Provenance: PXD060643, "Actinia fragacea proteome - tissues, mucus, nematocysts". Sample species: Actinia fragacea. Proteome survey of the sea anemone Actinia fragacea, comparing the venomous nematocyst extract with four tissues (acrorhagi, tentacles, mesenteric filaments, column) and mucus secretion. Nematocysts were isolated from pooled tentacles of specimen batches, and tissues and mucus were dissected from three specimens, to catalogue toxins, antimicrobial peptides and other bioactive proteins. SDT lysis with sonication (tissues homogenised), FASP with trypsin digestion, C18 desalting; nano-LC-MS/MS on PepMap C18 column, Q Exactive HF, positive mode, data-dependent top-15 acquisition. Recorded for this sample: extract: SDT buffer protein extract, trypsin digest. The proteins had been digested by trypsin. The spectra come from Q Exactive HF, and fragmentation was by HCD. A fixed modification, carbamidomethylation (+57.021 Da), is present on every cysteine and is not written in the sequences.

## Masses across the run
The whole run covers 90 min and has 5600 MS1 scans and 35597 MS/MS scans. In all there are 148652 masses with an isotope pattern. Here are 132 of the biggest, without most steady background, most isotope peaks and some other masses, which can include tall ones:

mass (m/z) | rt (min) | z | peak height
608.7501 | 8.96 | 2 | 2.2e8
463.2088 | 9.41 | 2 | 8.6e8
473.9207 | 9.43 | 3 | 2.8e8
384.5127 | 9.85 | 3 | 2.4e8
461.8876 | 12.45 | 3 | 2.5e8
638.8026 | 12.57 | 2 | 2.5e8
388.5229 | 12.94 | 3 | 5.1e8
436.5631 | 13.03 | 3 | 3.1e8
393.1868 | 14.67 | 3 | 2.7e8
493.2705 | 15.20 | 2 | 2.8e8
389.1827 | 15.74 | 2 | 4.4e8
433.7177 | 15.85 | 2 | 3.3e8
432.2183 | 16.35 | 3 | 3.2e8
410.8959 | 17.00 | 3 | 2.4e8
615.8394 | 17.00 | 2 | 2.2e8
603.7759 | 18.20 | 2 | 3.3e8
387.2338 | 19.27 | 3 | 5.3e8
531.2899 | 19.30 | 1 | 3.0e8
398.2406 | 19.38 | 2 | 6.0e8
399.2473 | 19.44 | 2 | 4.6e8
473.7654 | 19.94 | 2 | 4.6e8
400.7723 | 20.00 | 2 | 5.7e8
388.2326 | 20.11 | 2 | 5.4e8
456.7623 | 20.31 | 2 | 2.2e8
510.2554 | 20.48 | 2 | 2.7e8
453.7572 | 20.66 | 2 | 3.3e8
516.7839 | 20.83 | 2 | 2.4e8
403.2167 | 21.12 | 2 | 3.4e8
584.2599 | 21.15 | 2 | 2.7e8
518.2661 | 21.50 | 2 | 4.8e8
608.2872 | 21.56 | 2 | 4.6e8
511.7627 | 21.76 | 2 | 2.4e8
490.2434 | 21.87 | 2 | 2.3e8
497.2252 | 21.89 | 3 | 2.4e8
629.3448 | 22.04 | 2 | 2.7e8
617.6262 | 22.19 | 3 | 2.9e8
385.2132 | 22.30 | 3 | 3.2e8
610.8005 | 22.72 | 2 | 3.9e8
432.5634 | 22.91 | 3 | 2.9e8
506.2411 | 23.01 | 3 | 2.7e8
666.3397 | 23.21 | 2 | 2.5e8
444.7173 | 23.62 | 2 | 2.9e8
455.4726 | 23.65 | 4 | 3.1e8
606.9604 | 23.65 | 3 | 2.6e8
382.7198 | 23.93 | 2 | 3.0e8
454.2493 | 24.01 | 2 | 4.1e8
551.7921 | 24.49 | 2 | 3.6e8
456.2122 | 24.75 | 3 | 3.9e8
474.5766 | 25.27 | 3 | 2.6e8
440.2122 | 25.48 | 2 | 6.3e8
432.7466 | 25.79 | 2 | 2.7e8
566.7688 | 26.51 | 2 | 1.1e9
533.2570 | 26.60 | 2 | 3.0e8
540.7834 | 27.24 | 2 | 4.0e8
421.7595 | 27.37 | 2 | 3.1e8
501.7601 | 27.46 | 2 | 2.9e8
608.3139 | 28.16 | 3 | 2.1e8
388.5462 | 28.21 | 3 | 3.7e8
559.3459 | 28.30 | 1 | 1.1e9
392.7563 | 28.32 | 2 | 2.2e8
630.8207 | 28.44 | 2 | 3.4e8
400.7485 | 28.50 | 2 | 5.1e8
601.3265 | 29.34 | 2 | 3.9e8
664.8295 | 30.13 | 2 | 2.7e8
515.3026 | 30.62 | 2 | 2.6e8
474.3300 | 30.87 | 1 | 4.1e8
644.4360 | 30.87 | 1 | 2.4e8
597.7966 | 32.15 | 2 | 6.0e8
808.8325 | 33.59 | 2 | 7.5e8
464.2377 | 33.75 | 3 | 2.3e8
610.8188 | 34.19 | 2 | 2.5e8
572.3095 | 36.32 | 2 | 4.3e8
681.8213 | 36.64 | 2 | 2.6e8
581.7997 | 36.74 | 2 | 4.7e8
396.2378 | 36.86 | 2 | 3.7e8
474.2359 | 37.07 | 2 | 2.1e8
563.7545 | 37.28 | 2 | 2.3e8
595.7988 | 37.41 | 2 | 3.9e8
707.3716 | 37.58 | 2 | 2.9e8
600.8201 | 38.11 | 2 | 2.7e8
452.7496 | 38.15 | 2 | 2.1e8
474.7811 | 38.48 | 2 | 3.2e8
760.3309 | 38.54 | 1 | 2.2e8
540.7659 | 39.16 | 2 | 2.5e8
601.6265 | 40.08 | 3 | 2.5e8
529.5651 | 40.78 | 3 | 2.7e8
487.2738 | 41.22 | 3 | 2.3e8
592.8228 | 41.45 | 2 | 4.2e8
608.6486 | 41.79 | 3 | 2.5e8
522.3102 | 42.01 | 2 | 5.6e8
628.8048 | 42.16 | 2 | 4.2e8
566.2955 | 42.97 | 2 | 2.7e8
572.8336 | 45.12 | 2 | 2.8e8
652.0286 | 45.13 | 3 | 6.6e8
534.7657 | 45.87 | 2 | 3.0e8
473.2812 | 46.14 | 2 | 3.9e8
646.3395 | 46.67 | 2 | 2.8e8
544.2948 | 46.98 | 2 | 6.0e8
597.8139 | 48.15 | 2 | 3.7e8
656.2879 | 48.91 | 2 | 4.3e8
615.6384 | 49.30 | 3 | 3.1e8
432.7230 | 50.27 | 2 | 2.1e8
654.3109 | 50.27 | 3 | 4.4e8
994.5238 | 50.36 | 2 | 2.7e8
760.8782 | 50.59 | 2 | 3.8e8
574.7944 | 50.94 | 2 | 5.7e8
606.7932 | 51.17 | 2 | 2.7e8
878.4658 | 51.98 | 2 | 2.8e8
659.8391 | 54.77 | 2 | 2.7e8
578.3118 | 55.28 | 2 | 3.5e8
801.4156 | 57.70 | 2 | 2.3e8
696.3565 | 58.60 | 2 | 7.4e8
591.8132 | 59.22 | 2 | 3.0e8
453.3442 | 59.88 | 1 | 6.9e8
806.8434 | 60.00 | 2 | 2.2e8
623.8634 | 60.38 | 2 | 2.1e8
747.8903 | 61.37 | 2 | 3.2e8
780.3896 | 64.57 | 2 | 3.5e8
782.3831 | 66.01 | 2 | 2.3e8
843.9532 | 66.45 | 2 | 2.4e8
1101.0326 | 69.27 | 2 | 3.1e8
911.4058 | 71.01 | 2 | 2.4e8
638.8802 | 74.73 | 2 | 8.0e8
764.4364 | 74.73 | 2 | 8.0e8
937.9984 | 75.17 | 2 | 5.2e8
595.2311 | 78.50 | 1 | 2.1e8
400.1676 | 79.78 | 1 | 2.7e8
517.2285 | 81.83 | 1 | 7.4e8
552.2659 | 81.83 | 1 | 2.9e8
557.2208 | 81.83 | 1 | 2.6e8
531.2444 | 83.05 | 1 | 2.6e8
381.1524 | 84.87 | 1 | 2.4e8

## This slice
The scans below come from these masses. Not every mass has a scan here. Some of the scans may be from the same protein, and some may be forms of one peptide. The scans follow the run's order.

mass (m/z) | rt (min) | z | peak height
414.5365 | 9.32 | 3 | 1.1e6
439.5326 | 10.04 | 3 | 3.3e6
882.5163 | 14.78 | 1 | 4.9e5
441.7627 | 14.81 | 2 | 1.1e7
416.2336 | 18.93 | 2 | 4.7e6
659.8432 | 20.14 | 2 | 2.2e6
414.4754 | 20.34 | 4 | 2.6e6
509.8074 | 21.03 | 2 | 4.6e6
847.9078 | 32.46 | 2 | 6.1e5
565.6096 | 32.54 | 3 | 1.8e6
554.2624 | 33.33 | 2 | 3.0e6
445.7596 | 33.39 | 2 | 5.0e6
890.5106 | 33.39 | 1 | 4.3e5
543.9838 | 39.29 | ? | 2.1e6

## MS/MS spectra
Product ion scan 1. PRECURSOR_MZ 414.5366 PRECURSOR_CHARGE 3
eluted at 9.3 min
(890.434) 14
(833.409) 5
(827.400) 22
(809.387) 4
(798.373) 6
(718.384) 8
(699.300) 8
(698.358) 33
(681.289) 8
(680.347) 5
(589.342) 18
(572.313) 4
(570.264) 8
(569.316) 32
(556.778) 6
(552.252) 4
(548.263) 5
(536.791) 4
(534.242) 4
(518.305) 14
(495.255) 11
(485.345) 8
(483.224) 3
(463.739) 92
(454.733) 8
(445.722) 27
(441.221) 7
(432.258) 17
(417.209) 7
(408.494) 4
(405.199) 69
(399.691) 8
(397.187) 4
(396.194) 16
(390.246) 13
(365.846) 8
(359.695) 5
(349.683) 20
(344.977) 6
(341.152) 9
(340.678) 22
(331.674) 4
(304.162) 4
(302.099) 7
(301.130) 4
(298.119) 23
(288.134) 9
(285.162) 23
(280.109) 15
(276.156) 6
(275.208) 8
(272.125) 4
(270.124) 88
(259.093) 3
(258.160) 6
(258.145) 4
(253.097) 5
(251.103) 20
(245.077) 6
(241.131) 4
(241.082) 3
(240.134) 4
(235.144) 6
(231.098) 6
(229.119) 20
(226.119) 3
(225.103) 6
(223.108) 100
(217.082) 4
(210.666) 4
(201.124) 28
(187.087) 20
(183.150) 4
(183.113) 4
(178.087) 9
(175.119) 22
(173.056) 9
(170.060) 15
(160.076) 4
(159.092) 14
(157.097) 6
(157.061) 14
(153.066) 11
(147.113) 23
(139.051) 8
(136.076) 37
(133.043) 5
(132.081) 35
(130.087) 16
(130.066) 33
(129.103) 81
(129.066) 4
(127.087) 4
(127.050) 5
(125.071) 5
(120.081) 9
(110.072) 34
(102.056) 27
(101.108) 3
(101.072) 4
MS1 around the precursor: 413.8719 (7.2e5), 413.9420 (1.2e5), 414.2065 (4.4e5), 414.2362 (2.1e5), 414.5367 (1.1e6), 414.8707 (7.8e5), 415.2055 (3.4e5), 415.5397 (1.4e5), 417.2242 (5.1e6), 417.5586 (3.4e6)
Peak annotations: 463.739 -> y7^2 | 129.103 -> y1-H2O | 405.199 -> y6-H2O^2 | 110.072 -> immonium H | 698.358 -> y5 | 569.316 -> y4 | 102.056 -> a1 | 285.162 -> y4^2 | 147.113 -> y1 | 298.119 -> b2-H2O | 827.400 -> y6 | 340.678 -> y5-H2O^2 | 349.683 -> y5^2 | 432.258 -> y3 | 130.087 -> y1-NH3 | 159.092 -> immonium W | 288.134 -> a2 | 454.733 -> y7-H2O^2 | 276.156 -> y2 | 556.778 -> y8^2 | 680.347 -> y5-H2O | 548.263 -> y8-NH3^2 | 397.187 -> b3-H2O | 258.145 -> y2-H2O | 552.252 -> int. EEHR | 809.387 -> y6-H2O | 101.108 -> immonium K
Peptide candidates:
1) EWVEEHREK: 0.99
Source protein: glutamate carboxypeptidase II (LOC116287417, A0A6P8HBS9, Actinia tenebrosa)

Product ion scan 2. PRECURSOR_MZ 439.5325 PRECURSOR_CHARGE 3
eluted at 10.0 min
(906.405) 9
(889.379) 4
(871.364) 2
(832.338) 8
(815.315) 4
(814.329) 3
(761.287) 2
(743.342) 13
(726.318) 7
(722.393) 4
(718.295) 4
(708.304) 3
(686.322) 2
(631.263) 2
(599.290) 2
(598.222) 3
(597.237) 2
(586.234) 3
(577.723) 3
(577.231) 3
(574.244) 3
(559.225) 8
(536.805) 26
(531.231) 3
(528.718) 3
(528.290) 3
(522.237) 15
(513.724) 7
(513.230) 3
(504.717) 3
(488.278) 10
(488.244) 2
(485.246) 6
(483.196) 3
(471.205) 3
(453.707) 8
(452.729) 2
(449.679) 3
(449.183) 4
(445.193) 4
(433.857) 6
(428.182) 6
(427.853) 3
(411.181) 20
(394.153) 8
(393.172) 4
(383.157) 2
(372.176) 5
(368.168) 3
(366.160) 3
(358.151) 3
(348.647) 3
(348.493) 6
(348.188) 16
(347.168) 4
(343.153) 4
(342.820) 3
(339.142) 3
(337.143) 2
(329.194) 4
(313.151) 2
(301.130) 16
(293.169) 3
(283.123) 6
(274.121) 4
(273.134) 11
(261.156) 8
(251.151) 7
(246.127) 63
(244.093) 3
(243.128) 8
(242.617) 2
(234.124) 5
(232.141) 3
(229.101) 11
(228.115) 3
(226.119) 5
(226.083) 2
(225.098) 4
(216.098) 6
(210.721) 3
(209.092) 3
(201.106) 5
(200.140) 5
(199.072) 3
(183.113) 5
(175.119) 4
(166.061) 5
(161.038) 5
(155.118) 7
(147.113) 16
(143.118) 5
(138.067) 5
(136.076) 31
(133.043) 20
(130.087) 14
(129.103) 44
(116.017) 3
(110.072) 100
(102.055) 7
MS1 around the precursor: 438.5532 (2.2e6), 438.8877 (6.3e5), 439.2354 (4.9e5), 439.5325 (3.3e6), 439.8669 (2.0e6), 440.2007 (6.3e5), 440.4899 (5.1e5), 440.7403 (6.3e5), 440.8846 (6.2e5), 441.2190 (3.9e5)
Peak annotations: no ion series assigned
Peptide candidates: unknown

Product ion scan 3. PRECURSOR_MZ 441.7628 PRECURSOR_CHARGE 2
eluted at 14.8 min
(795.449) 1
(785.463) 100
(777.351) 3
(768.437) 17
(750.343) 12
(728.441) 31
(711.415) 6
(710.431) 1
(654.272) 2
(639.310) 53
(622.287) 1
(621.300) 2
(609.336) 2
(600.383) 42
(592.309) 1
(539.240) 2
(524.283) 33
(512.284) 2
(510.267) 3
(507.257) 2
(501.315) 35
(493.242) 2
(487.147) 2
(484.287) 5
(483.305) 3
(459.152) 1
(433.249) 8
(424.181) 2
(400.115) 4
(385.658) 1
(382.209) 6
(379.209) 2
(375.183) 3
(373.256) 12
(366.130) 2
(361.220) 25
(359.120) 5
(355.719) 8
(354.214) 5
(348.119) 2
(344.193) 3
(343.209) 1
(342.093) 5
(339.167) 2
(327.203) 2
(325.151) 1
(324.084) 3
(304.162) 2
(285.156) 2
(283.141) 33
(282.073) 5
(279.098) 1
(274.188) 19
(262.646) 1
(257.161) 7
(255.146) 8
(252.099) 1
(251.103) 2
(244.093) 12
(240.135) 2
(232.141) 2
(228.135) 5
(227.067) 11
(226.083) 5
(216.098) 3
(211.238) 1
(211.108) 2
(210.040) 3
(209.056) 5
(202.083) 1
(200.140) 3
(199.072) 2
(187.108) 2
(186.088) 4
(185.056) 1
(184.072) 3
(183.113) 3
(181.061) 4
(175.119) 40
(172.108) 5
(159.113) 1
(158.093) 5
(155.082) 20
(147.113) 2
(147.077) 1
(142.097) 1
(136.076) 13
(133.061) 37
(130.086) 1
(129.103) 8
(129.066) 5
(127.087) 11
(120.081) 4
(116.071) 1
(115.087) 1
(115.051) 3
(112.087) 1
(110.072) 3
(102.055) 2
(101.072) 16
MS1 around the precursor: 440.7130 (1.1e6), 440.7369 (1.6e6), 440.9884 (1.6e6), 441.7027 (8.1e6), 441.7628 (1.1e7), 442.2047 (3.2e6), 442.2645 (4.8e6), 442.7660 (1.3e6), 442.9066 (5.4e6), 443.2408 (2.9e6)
Peak annotations: 785.463 -> y7 | 600.383 -> y5 | 175.119 -> y1 | 501.315 -> y4 | 283.141 -> b3 | 728.441 -> y6 | 155.082 -> b2 | 274.188 -> y2 | 768.437 -> y7-NH3 | 101.072 -> immonium Q | 373.256 -> y3 | 127.087 -> a2 | 433.249 -> precursor-NH3^2 | 255.146 -> a3 | 257.161 -> y2-NH3 | 382.209 -> b4 | 711.415 -> y6-NH3 | 484.287 -> y4-NH3 | 354.214 -> a4 | 158.093 -> y1-NH3 | 228.135 -> int. QV | 186.088 -> int. GQ | 510.267 -> b5 | 200.140 -> int. QV-CO | 483.305 -> y4-H2O | 327.203 -> int. VQV | 285.156 -> int. GQV | 609.336 -> b6 | 493.242 -> b5-NH3 | 112.087 -> immonium R-NH3 | 592.309 -> b6-NH3
Peptide candidates:
1) PGQVQVVR: 0.99
Source protein: Osteoclast-stimulating factor 1 (LOC116295876, A0A6P8I444, Actinia tenebrosa)

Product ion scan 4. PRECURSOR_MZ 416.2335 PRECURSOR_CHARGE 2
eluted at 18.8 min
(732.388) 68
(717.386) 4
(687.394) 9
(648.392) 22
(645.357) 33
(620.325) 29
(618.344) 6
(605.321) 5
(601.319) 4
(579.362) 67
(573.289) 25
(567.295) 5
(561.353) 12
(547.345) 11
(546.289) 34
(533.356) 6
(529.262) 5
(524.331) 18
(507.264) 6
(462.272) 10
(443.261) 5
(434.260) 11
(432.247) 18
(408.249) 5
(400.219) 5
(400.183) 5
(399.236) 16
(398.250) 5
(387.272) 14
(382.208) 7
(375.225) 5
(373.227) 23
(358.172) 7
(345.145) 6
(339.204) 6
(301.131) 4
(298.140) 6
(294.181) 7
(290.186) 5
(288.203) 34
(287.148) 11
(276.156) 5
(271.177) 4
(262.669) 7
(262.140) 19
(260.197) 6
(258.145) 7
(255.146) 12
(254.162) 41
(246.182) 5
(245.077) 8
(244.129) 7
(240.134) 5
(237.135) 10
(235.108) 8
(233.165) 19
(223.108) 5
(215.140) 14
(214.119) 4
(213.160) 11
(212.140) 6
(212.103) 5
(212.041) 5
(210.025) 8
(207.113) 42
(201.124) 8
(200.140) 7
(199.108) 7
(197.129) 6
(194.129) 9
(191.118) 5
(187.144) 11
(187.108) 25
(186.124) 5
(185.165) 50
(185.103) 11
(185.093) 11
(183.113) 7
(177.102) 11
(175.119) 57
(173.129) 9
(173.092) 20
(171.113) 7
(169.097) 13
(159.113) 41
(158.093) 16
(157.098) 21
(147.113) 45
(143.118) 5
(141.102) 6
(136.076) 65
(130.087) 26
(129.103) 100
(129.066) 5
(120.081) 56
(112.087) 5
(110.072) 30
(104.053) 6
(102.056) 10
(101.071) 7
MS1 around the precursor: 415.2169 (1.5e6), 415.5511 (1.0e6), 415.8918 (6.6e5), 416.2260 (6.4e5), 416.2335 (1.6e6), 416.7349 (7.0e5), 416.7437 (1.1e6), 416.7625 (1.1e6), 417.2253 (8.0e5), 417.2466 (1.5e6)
Peak annotations: 129.103 -> y1-H2O | 732.388 -> y7 | 147.113 -> y1 | 159.113 -> a2 | 546.289 -> y5 | 645.357 -> y6 | 130.087 -> y1-NH3 | 187.108 -> b2 | 262.140 -> y2 | 432.247 -> y4 | 169.097 -> b2-H2O | 358.172 -> int. SVNG | 382.208 -> b4-H2O | 244.129 -> y2-H2O | 529.262 -> y5-NH3 | 400.183 -> int. NGLD | 375.225 -> y3 | 400.219 -> b4
Peptide candidates:
1) VSVNGLDK: 0.99
Source protein: Osteoclast-stimulating factor 1 (LOC116295876, A0A6P8I444, Actinia tenebrosa)

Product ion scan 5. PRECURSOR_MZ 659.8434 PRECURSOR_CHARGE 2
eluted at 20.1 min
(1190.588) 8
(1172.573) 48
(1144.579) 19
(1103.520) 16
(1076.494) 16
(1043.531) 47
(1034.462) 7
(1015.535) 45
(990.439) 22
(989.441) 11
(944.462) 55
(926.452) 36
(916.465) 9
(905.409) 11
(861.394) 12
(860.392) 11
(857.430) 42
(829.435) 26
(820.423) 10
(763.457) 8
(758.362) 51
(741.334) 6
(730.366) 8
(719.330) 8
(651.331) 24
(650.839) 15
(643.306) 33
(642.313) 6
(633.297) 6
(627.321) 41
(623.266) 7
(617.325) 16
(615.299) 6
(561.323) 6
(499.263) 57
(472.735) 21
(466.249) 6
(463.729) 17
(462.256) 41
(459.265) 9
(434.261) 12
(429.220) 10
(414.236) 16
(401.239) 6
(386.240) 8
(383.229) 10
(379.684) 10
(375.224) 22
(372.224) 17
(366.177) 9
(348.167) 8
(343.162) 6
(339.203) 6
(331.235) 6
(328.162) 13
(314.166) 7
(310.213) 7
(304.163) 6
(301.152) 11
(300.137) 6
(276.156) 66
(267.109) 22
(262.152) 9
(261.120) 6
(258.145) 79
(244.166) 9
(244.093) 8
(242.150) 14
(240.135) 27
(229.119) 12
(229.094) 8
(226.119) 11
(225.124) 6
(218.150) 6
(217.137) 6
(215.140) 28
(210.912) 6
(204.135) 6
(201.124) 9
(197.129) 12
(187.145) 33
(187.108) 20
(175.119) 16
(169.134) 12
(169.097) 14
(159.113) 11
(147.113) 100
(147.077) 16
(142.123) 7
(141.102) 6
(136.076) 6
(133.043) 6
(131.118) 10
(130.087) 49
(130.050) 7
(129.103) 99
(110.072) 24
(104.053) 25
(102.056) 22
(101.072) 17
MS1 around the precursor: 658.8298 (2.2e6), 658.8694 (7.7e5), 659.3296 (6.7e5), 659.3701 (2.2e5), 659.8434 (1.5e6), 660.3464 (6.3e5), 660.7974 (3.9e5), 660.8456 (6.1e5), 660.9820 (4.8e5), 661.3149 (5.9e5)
Peak annotations: 147.113 -> y1 | 129.103 -> y1-H2O | 258.145 -> y2-H2O | 276.156 -> y2 | 499.263 -> b4 | 944.462 -> b8 | 758.362 -> b6 | 130.087 -> y1-NH3 | 1172.573 -> b10 | 1043.531 -> b9 | 1015.535 -> a9 | 857.430 -> b7 | 627.321 -> b5 | 462.256 -> y4 | 926.452 -> b8-H2O | 829.435 -> a7 | 104.053 -> immonium M | 651.331 -> precursor-NH3^2 | 375.224 -> y3 | 102.056 -> immonium E | 472.735 -> b8^2 | 187.108 -> int. VS | 1144.579 -> a10 | 101.072 -> immonium Q | 463.729 -> b8-H2O^2 | 650.839 -> precursor-H2O^2 | 169.097 -> int. VS-H2O | 229.119 -> int. VE | 159.113 -> int. VS-CO | 429.220 -> b7^2 | 379.684 -> b6^2 | 820.423 -> y7 | 201.124 -> int. VE-CO | 916.465 -> a8 | 730.366 -> a6 | 244.093 -> int. DQ | 314.166 -> b5^2 | 561.323 -> y5 | 741.334 -> b6-NH3 | 343.162 -> int. LND
Peptide candidates:
1) RLNDQMVSVEK: 0.99
Source protein: glutamate carboxypeptidase II (LOC116287417, A0A6P8HBS9, Actinia tenebrosa)

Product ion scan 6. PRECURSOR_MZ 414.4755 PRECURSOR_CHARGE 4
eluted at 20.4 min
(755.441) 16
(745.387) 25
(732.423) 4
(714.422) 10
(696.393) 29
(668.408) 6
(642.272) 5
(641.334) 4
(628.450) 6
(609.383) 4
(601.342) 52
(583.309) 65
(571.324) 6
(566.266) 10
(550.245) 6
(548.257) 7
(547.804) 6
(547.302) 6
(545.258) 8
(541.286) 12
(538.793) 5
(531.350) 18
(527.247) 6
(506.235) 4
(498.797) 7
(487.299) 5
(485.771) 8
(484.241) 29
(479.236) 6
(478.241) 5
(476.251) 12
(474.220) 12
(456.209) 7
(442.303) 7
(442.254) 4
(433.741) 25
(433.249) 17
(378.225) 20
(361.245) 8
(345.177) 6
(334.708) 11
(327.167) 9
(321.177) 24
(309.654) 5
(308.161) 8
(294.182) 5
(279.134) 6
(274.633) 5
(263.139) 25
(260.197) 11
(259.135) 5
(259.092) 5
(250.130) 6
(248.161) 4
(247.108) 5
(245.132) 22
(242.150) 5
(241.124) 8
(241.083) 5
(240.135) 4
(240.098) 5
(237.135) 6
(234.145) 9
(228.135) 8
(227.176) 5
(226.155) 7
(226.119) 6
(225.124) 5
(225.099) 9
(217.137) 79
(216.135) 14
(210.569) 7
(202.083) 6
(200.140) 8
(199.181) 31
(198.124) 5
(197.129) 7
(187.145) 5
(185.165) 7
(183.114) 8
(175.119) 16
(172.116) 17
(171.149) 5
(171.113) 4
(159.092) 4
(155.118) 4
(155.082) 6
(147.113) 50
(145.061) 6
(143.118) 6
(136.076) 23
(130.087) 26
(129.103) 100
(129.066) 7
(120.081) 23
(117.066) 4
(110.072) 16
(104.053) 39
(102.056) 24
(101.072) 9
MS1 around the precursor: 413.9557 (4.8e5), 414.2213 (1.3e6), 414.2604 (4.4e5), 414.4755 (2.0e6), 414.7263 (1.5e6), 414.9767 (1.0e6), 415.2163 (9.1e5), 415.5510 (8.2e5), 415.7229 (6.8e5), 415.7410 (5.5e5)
Peak annotations: 129.103 -> y1-H2O | 147.113 -> y1 | 130.087 -> y1-NH3 | 433.741 -> y8-NH3^2 | 102.056 -> immonium E | 378.225 -> y7^2 | 531.350 -> y5 | 433.249 -> y8-H2O^2 | 755.441 -> y7 | 110.072 -> immonium H | 216.135 -> b2 | 474.220 -> b4 | 260.197 -> y2 | 334.708 -> y6^2 | 101.072 -> immonium Q | 327.167 -> b3-H2O | 361.245 -> y3 | 545.258 -> b5 | 498.797 -> y9^2 | 456.209 -> b4-H2O | 668.408 -> y6 | 547.804 -> y10-NH3^2 13C | 527.247 -> b5-H2O | 345.177 -> b3 | 547.302 -> y10-NH3^2 | 642.272 -> b6-NH3 | 198.124 -> b2-H2O | 442.254 -> y8^2
Peptide candidates:
1) SKEEANLQSHGITLK: 0.99
Source protein: glutamate carboxypeptidase II (LOC116287417, A0A6P8HBS9, Actinia tenebrosa)

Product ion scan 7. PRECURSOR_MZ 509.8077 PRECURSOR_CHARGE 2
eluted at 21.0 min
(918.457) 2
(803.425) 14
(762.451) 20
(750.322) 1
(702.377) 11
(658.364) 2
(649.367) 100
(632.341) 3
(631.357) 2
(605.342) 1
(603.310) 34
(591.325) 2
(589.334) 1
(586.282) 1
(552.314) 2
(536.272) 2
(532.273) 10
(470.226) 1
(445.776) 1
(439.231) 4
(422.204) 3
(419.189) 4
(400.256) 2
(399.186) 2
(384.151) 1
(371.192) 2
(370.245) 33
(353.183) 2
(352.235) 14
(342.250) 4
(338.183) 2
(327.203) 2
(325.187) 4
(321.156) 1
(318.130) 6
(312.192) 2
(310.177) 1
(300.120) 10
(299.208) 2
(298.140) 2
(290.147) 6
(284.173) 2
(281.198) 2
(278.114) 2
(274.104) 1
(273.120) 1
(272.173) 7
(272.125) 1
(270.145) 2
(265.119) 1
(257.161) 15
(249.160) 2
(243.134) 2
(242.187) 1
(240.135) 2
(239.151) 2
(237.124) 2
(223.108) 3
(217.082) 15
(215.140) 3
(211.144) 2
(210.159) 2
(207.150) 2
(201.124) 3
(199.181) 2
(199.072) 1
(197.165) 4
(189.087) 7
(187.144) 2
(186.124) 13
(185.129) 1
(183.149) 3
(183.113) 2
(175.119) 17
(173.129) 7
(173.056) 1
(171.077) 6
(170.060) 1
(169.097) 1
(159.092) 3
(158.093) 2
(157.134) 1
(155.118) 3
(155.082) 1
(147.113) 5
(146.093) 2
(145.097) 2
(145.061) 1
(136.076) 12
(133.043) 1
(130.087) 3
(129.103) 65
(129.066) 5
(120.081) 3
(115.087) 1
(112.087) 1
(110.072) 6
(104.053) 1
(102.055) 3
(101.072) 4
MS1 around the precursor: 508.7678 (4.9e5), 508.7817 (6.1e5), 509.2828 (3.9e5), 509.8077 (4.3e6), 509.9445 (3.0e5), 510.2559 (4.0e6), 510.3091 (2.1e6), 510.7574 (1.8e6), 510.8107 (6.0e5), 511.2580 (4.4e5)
Peak annotations: 649.367 -> y5 | 370.245 -> b4 | 762.451 -> y6 | 175.119 -> y1 | 257.161 -> b3 | 352.235 -> b4-H2O | 186.124 -> b2 | 136.076 -> immonium Y | 129.066 -> int. GA | 342.250 -> a4 | 101.072 -> int. GA-CO | 325.187 -> y5^2 | 439.231 -> y3 | 632.341 -> y5-NH3 | 183.149 -> int. LP-CO | 422.204 -> y3-NH3 | 215.140 -> int. IT | 158.093 -> y1-NH3 | 211.144 -> int. LP | 552.314 -> y4 | 187.144 -> int. IT-CO | 631.357 -> y5-H2O | 239.151 -> b3-H2O | 312.192 -> int. PIT | 338.183 -> y2 | 237.124 -> int. TY-CO | 240.135 -> b3-NH3 | 265.119 -> int. TY | 185.129 -> int. AL | 157.134 -> int. AL-CO | 169.097 -> b2-NH3 | 321.156 -> y2-NH3 | 112.087 -> immonium R-NH3
Peptide candidates:
1) KGALPITYR: 0.99
Source protein: glutamate carboxypeptidase II (LOC116287417, A0A6P8HBS9, Actinia tenebrosa)

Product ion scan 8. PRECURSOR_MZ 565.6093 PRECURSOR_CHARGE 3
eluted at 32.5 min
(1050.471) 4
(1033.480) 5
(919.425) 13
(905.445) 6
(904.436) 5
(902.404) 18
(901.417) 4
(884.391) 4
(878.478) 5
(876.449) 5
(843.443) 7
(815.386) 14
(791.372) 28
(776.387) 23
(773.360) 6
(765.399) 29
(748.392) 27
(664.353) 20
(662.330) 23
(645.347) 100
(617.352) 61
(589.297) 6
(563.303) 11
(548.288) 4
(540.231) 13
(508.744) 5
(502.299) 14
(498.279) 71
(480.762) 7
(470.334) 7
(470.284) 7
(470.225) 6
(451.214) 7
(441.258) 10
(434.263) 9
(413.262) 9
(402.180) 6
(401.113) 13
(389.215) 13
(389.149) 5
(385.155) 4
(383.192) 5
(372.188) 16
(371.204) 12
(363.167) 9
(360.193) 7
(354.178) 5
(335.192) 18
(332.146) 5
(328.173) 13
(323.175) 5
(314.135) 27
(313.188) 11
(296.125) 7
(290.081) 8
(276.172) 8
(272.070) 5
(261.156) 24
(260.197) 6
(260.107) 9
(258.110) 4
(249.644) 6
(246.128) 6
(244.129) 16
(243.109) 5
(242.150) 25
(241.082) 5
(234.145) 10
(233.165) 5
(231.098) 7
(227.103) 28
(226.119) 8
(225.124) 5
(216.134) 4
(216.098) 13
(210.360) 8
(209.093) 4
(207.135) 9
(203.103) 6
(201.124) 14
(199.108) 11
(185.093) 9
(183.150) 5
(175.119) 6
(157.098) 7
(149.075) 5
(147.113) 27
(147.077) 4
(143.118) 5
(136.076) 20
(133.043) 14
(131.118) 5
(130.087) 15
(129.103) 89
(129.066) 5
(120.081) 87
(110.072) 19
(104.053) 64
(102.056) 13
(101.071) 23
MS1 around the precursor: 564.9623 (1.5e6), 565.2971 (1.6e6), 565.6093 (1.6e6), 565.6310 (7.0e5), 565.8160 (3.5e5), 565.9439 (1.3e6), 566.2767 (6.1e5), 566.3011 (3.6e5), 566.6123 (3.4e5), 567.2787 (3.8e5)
Peak annotations: 645.347 -> b6 | 129.103 -> y1-H2O | 120.081 -> immonium F | 498.279 -> b5 | 104.053 -> immonium M | 617.352 -> a6 | 791.372 -> y6 | 748.392 -> a7 | 147.113 -> y1 | 242.150 -> int. LQ | 261.156 -> y2 | 776.387 -> b7 | 101.071 -> immonium Q | 662.330 -> y5 | 902.404 -> y7-NH3 | 244.129 -> y2-NH3 | 372.188 -> y3-NH3 | 130.087 -> y1-NH3 | 133.043 -> immonium C(cam) | 502.299 -> y4 | 919.425 -> y7 | 389.215 -> y3 | 102.056 -> immonium E | 328.173 -> b3 | 371.204 -> y3-H2O | 441.258 -> b4 | 413.262 -> a4 | 260.107 -> int. MQ | 290.081 -> int. EC | 470.284 -> a5 | 451.214 -> y7-H2O^2 | 249.644 -> b5^2 | 773.360 -> y6-H2O | 402.180 -> int. CLQ | 323.175 -> b6^2 | 272.070 -> int. EC-H2O | 1033.480 -> b9 | 243.109 -> int. QN | 389.149 -> int. MQE | 901.417 -> y7-H2O | 258.110 -> int. QE | 1050.471 -> y8
Peptide candidates:
1) RGNIGFMQECLQNK: 0.99
Source protein: Osteoclast-stimulating factor 1 (LOC116295876, A0A6P8I444, Actinia tenebrosa)
Probably mixed in: FKPESPEITTEVTSK (3+, m/z 564.96): 234.145 -> y2 | 276.172 -> b2 | 335.192 -> y3 | 434.263 -> y4 | 563.303 -> y5 | 589.297 -> b5 | 664.353 -> y6 | 765.399 -> y7 | 878.478 -> y8

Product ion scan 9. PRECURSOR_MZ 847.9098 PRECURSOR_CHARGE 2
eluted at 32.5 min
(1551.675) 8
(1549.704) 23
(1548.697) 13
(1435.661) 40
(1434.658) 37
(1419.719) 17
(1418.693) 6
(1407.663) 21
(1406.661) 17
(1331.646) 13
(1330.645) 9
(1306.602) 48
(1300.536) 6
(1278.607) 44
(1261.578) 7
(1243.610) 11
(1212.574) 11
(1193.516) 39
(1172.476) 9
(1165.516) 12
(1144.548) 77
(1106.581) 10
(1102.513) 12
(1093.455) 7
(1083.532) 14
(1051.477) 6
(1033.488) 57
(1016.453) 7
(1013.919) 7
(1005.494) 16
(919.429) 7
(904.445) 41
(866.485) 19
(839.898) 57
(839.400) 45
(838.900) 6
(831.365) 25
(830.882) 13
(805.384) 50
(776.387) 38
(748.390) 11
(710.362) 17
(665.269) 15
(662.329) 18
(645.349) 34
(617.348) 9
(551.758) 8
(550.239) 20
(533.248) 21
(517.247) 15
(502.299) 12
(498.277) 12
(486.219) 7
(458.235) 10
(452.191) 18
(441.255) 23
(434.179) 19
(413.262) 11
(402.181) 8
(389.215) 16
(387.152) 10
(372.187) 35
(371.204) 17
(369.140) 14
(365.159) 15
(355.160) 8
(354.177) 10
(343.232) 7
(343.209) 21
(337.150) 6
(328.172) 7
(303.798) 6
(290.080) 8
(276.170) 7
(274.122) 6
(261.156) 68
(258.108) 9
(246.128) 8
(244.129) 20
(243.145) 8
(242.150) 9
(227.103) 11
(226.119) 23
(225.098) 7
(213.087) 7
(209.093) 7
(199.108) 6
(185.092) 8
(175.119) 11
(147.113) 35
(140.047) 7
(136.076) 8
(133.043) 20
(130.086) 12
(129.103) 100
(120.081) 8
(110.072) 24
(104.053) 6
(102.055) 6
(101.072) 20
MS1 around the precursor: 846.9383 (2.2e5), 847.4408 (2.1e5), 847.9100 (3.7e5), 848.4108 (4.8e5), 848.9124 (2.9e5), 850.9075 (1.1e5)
The same neutral mass as scan 8, at another charge and at about the same time. Recurring here: scan 8's b7, b9, y1, y2, y3, y4, y5 and y7.
Peak annotations: 129.103 -> y1-H2O | 261.156 -> y2 | 1033.488 -> b9 | 839.898 -> precursor-NH3^2 13C | 1306.602 -> b11 | 839.400 -> precursor-NH3^2 | 1278.607 -> a11 | 904.445 -> b8 | 1435.661 -> b12 13C | 1193.516 -> b10 | 776.387 -> b7 | 1434.658 -> b12 | 147.113 -> y1 | 372.187 -> y3-NH3 | 645.349 -> b6 | 1549.704 -> b13 13C | 441.255 -> b4 | 1407.663 -> a12 13C | 101.072 -> immonium Q | 133.043 -> immonium C(cam) | 244.129 -> y2-NH3 | 662.329 -> y5 | 1406.661 -> a12 | 371.204 -> y3-H2O | 1005.494 -> a9 | 389.215 -> y3 | 517.247 -> b9^2 | 1548.697 -> b13 | 130.086 -> y1-NH3 | 498.277 -> b5 | 502.299 -> y4 | 1165.516 -> a10 | 748.390 -> a7 | 413.262 -> a4 | 617.348 -> a6 | 402.181 -> int. CLQ | 120.081 -> immonium F | 243.145 -> y2-H2O | 919.429 -> y7 | 328.172 -> b3 | 1016.453 -> b9-NH3 | 838.900 -> precursor-H2O^2 | 104.053 -> immonium M | 102.055 -> immonium E
Peptide candidates:
1) RGNIGFMQECLQNK: 0.99
Source protein: Osteoclast-stimulating factor 1 (LOC116295876, A0A6P8I444, Actinia tenebrosa)

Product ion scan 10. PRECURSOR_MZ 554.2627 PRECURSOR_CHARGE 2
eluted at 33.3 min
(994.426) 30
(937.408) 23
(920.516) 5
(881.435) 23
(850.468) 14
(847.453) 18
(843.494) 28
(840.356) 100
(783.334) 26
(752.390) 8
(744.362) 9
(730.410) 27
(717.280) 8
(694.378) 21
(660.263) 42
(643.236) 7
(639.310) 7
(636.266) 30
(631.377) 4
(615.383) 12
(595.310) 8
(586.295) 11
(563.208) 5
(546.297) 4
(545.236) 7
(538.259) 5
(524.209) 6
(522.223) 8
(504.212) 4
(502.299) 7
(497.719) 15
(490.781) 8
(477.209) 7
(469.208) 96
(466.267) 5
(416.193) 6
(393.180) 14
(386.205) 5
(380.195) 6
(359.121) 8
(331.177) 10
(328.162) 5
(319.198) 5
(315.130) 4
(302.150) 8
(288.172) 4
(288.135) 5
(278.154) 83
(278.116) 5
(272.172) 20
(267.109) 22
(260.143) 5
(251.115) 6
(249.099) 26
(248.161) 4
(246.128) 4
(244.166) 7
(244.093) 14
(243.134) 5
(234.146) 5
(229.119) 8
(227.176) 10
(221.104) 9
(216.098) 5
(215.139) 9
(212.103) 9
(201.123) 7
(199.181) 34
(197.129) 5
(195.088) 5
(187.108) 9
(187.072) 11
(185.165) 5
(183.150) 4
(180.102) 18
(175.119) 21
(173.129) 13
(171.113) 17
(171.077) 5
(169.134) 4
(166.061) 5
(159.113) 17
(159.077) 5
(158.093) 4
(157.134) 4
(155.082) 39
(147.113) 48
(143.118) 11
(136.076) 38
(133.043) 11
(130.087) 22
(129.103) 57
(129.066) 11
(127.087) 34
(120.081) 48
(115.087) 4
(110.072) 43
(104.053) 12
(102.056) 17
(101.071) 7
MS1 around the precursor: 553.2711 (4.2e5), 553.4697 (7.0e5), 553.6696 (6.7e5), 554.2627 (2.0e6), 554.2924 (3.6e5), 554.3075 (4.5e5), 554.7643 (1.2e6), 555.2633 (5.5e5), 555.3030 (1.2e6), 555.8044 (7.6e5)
Peak annotations: 840.356 -> y7 | 469.208 -> y8^2 | 278.154 -> y2 | 129.103 -> y1-H2O | 120.081 -> immonium F | 147.113 -> y1 | 660.263 -> int. PGFNEN(+0.98) | 636.266 -> y5 | 994.426 -> y9 | 783.334 -> y6 | 937.408 -> y8 | 130.087 -> y1-NH3 | 102.056 -> immonium E | 171.113 -> b2 | 497.719 -> y9^2 | 393.180 -> y3 | 104.053 -> immonium M | 143.118 -> a2 | 586.295 -> b6 | 212.103 -> int. GPG | 302.150 -> int. PGF | 359.121 -> int. NEN(+0.98) | 522.223 -> y4 | 545.236 -> int. PGFNE | 416.193 -> int. PGFN | 260.143 -> y2-H2O | 504.212 -> y4-H2O
Peptide candidates:
1) LGPGFNEN(+0.98)MK: 0.99
Source protein: glutamate carboxypeptidase II (LOC116287417, A0A6P8HBS9, Actinia tenebrosa)

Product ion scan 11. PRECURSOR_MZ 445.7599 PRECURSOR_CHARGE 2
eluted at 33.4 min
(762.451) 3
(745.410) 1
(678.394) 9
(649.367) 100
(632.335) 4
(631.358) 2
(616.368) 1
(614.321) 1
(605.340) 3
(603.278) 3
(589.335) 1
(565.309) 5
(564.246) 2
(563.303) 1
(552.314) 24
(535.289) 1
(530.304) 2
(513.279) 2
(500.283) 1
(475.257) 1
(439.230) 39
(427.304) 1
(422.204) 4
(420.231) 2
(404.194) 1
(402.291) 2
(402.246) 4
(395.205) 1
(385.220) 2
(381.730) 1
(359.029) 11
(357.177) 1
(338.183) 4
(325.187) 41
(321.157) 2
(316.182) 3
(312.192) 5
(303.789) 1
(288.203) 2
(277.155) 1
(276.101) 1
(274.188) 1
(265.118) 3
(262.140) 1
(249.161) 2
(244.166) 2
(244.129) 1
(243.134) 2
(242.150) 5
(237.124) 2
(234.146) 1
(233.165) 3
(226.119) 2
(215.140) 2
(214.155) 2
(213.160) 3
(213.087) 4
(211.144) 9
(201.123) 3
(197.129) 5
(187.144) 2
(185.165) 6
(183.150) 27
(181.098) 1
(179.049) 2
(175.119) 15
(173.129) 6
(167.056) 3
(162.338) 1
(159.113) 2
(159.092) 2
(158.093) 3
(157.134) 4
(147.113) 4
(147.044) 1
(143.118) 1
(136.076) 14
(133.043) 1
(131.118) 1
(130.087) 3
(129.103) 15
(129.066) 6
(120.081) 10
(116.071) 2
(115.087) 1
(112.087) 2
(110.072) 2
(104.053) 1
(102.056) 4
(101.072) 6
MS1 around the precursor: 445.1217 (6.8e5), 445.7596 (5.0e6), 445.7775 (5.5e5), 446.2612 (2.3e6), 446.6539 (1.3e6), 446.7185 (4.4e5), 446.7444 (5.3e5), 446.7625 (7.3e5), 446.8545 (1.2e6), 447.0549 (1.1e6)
Against scan 7, the neutral mass is about 128.10 Da lighter. Recurring here: that scan's y1, y2, y3, y4, y5, y5^2 and y6. Shifted by that mass: scan 7's b3 to 129.066 (b2 here), b4 to 242.150 (b3 here).
Peak annotations: 649.367 -> y5 | 325.187 -> y5^2 | 439.230 -> y3 | 183.150 -> int. LP-CO | 552.314 -> y4 | 175.119 -> y1 | 136.076 -> immonium Y | 211.144 -> int. LP | 129.066 -> b2 | 101.072 -> a2 | 242.150 -> b3 | 197.129 -> int. IT-H2O | 312.192 -> int. PIT | 632.335 -> y5-NH3 | 338.183 -> y2 | 422.204 -> y3-NH3 | 762.451 -> y6 | 316.182 -> y5-H2O^2 | 265.118 -> int. TY | 158.093 -> y1-NH3 | 215.140 -> int. IT | 214.155 -> a3 | 321.157 -> y2-NH3 | 631.358 -> y5-H2O | 237.124 -> int. TY-CO | 112.087 -> immonium R-NH3 | 187.144 -> int. IT-CO | 381.730 -> y6^2 | 535.289 -> y4-NH3 | 475.257 -> int. PITY
Peptide candidates:
1) GALPITYR: 0.99
Source protein: glutamate carboxypeptidase II (LOC116287417, A0A6P8HBS9, Actinia tenebrosa)

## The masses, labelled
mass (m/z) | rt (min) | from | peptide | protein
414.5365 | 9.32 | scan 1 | EWVEEHREK | glutamate carboxypeptidase II (A0A6P8HBS9)
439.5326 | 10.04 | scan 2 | unlabelled | -
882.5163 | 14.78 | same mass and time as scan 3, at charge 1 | PGQVQVVR | Osteoclast-stimulating factor 1 (A0A6P8I444)
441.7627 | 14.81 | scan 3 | PGQVQVVR | Osteoclast-stimulating factor 1 (A0A6P8I444)
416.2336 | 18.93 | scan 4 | VSVNGLDK | Osteoclast-stimulating factor 1 (A0A6P8I444)
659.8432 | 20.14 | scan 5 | RLNDQMVSVEK | glutamate carboxypeptidase II (A0A6P8HBS9)
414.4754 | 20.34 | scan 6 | SKEEANLQSHGITLK | glutamate carboxypeptidase II (A0A6P8HBS9)
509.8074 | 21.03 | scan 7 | KGALPITYR | glutamate carboxypeptidase II (A0A6P8HBS9)
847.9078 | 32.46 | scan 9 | RGNIGFMQECLQNK | Osteoclast-stimulating factor 1 (A0A6P8I444)
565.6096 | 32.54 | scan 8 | RGNIGFMQECLQNK | Osteoclast-stimulating factor 1 (A0A6P8I444)
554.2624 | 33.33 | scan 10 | LGPGFNEN(+0.98)MK | glutamate carboxypeptidase II (A0A6P8HBS9)
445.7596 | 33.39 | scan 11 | GALPITYR | glutamate carboxypeptidase II (A0A6P8HBS9)
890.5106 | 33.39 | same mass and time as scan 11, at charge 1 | GALPITYR | glutamate carboxypeptidase II (A0A6P8HBS9)
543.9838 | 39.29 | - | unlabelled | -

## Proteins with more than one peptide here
- Scans 1, 5, 6, 7, 10 and 11: 6 peptides of glutamate carboxypeptidase II (LOC116287417, A0A6P8HBS9, Actinia tenebrosa). These scans cover residues 337-355, 447-455, 626-640 and 678-688 of its 769 residues.
- Scans 3, 4, 8 and 9: 3 peptides of Osteoclast-stimulating factor 1 (LOC116295876, A0A6P8I444, Actinia tenebrosa). These scans cover residues 16-23 and 88-109 of its 212 residues.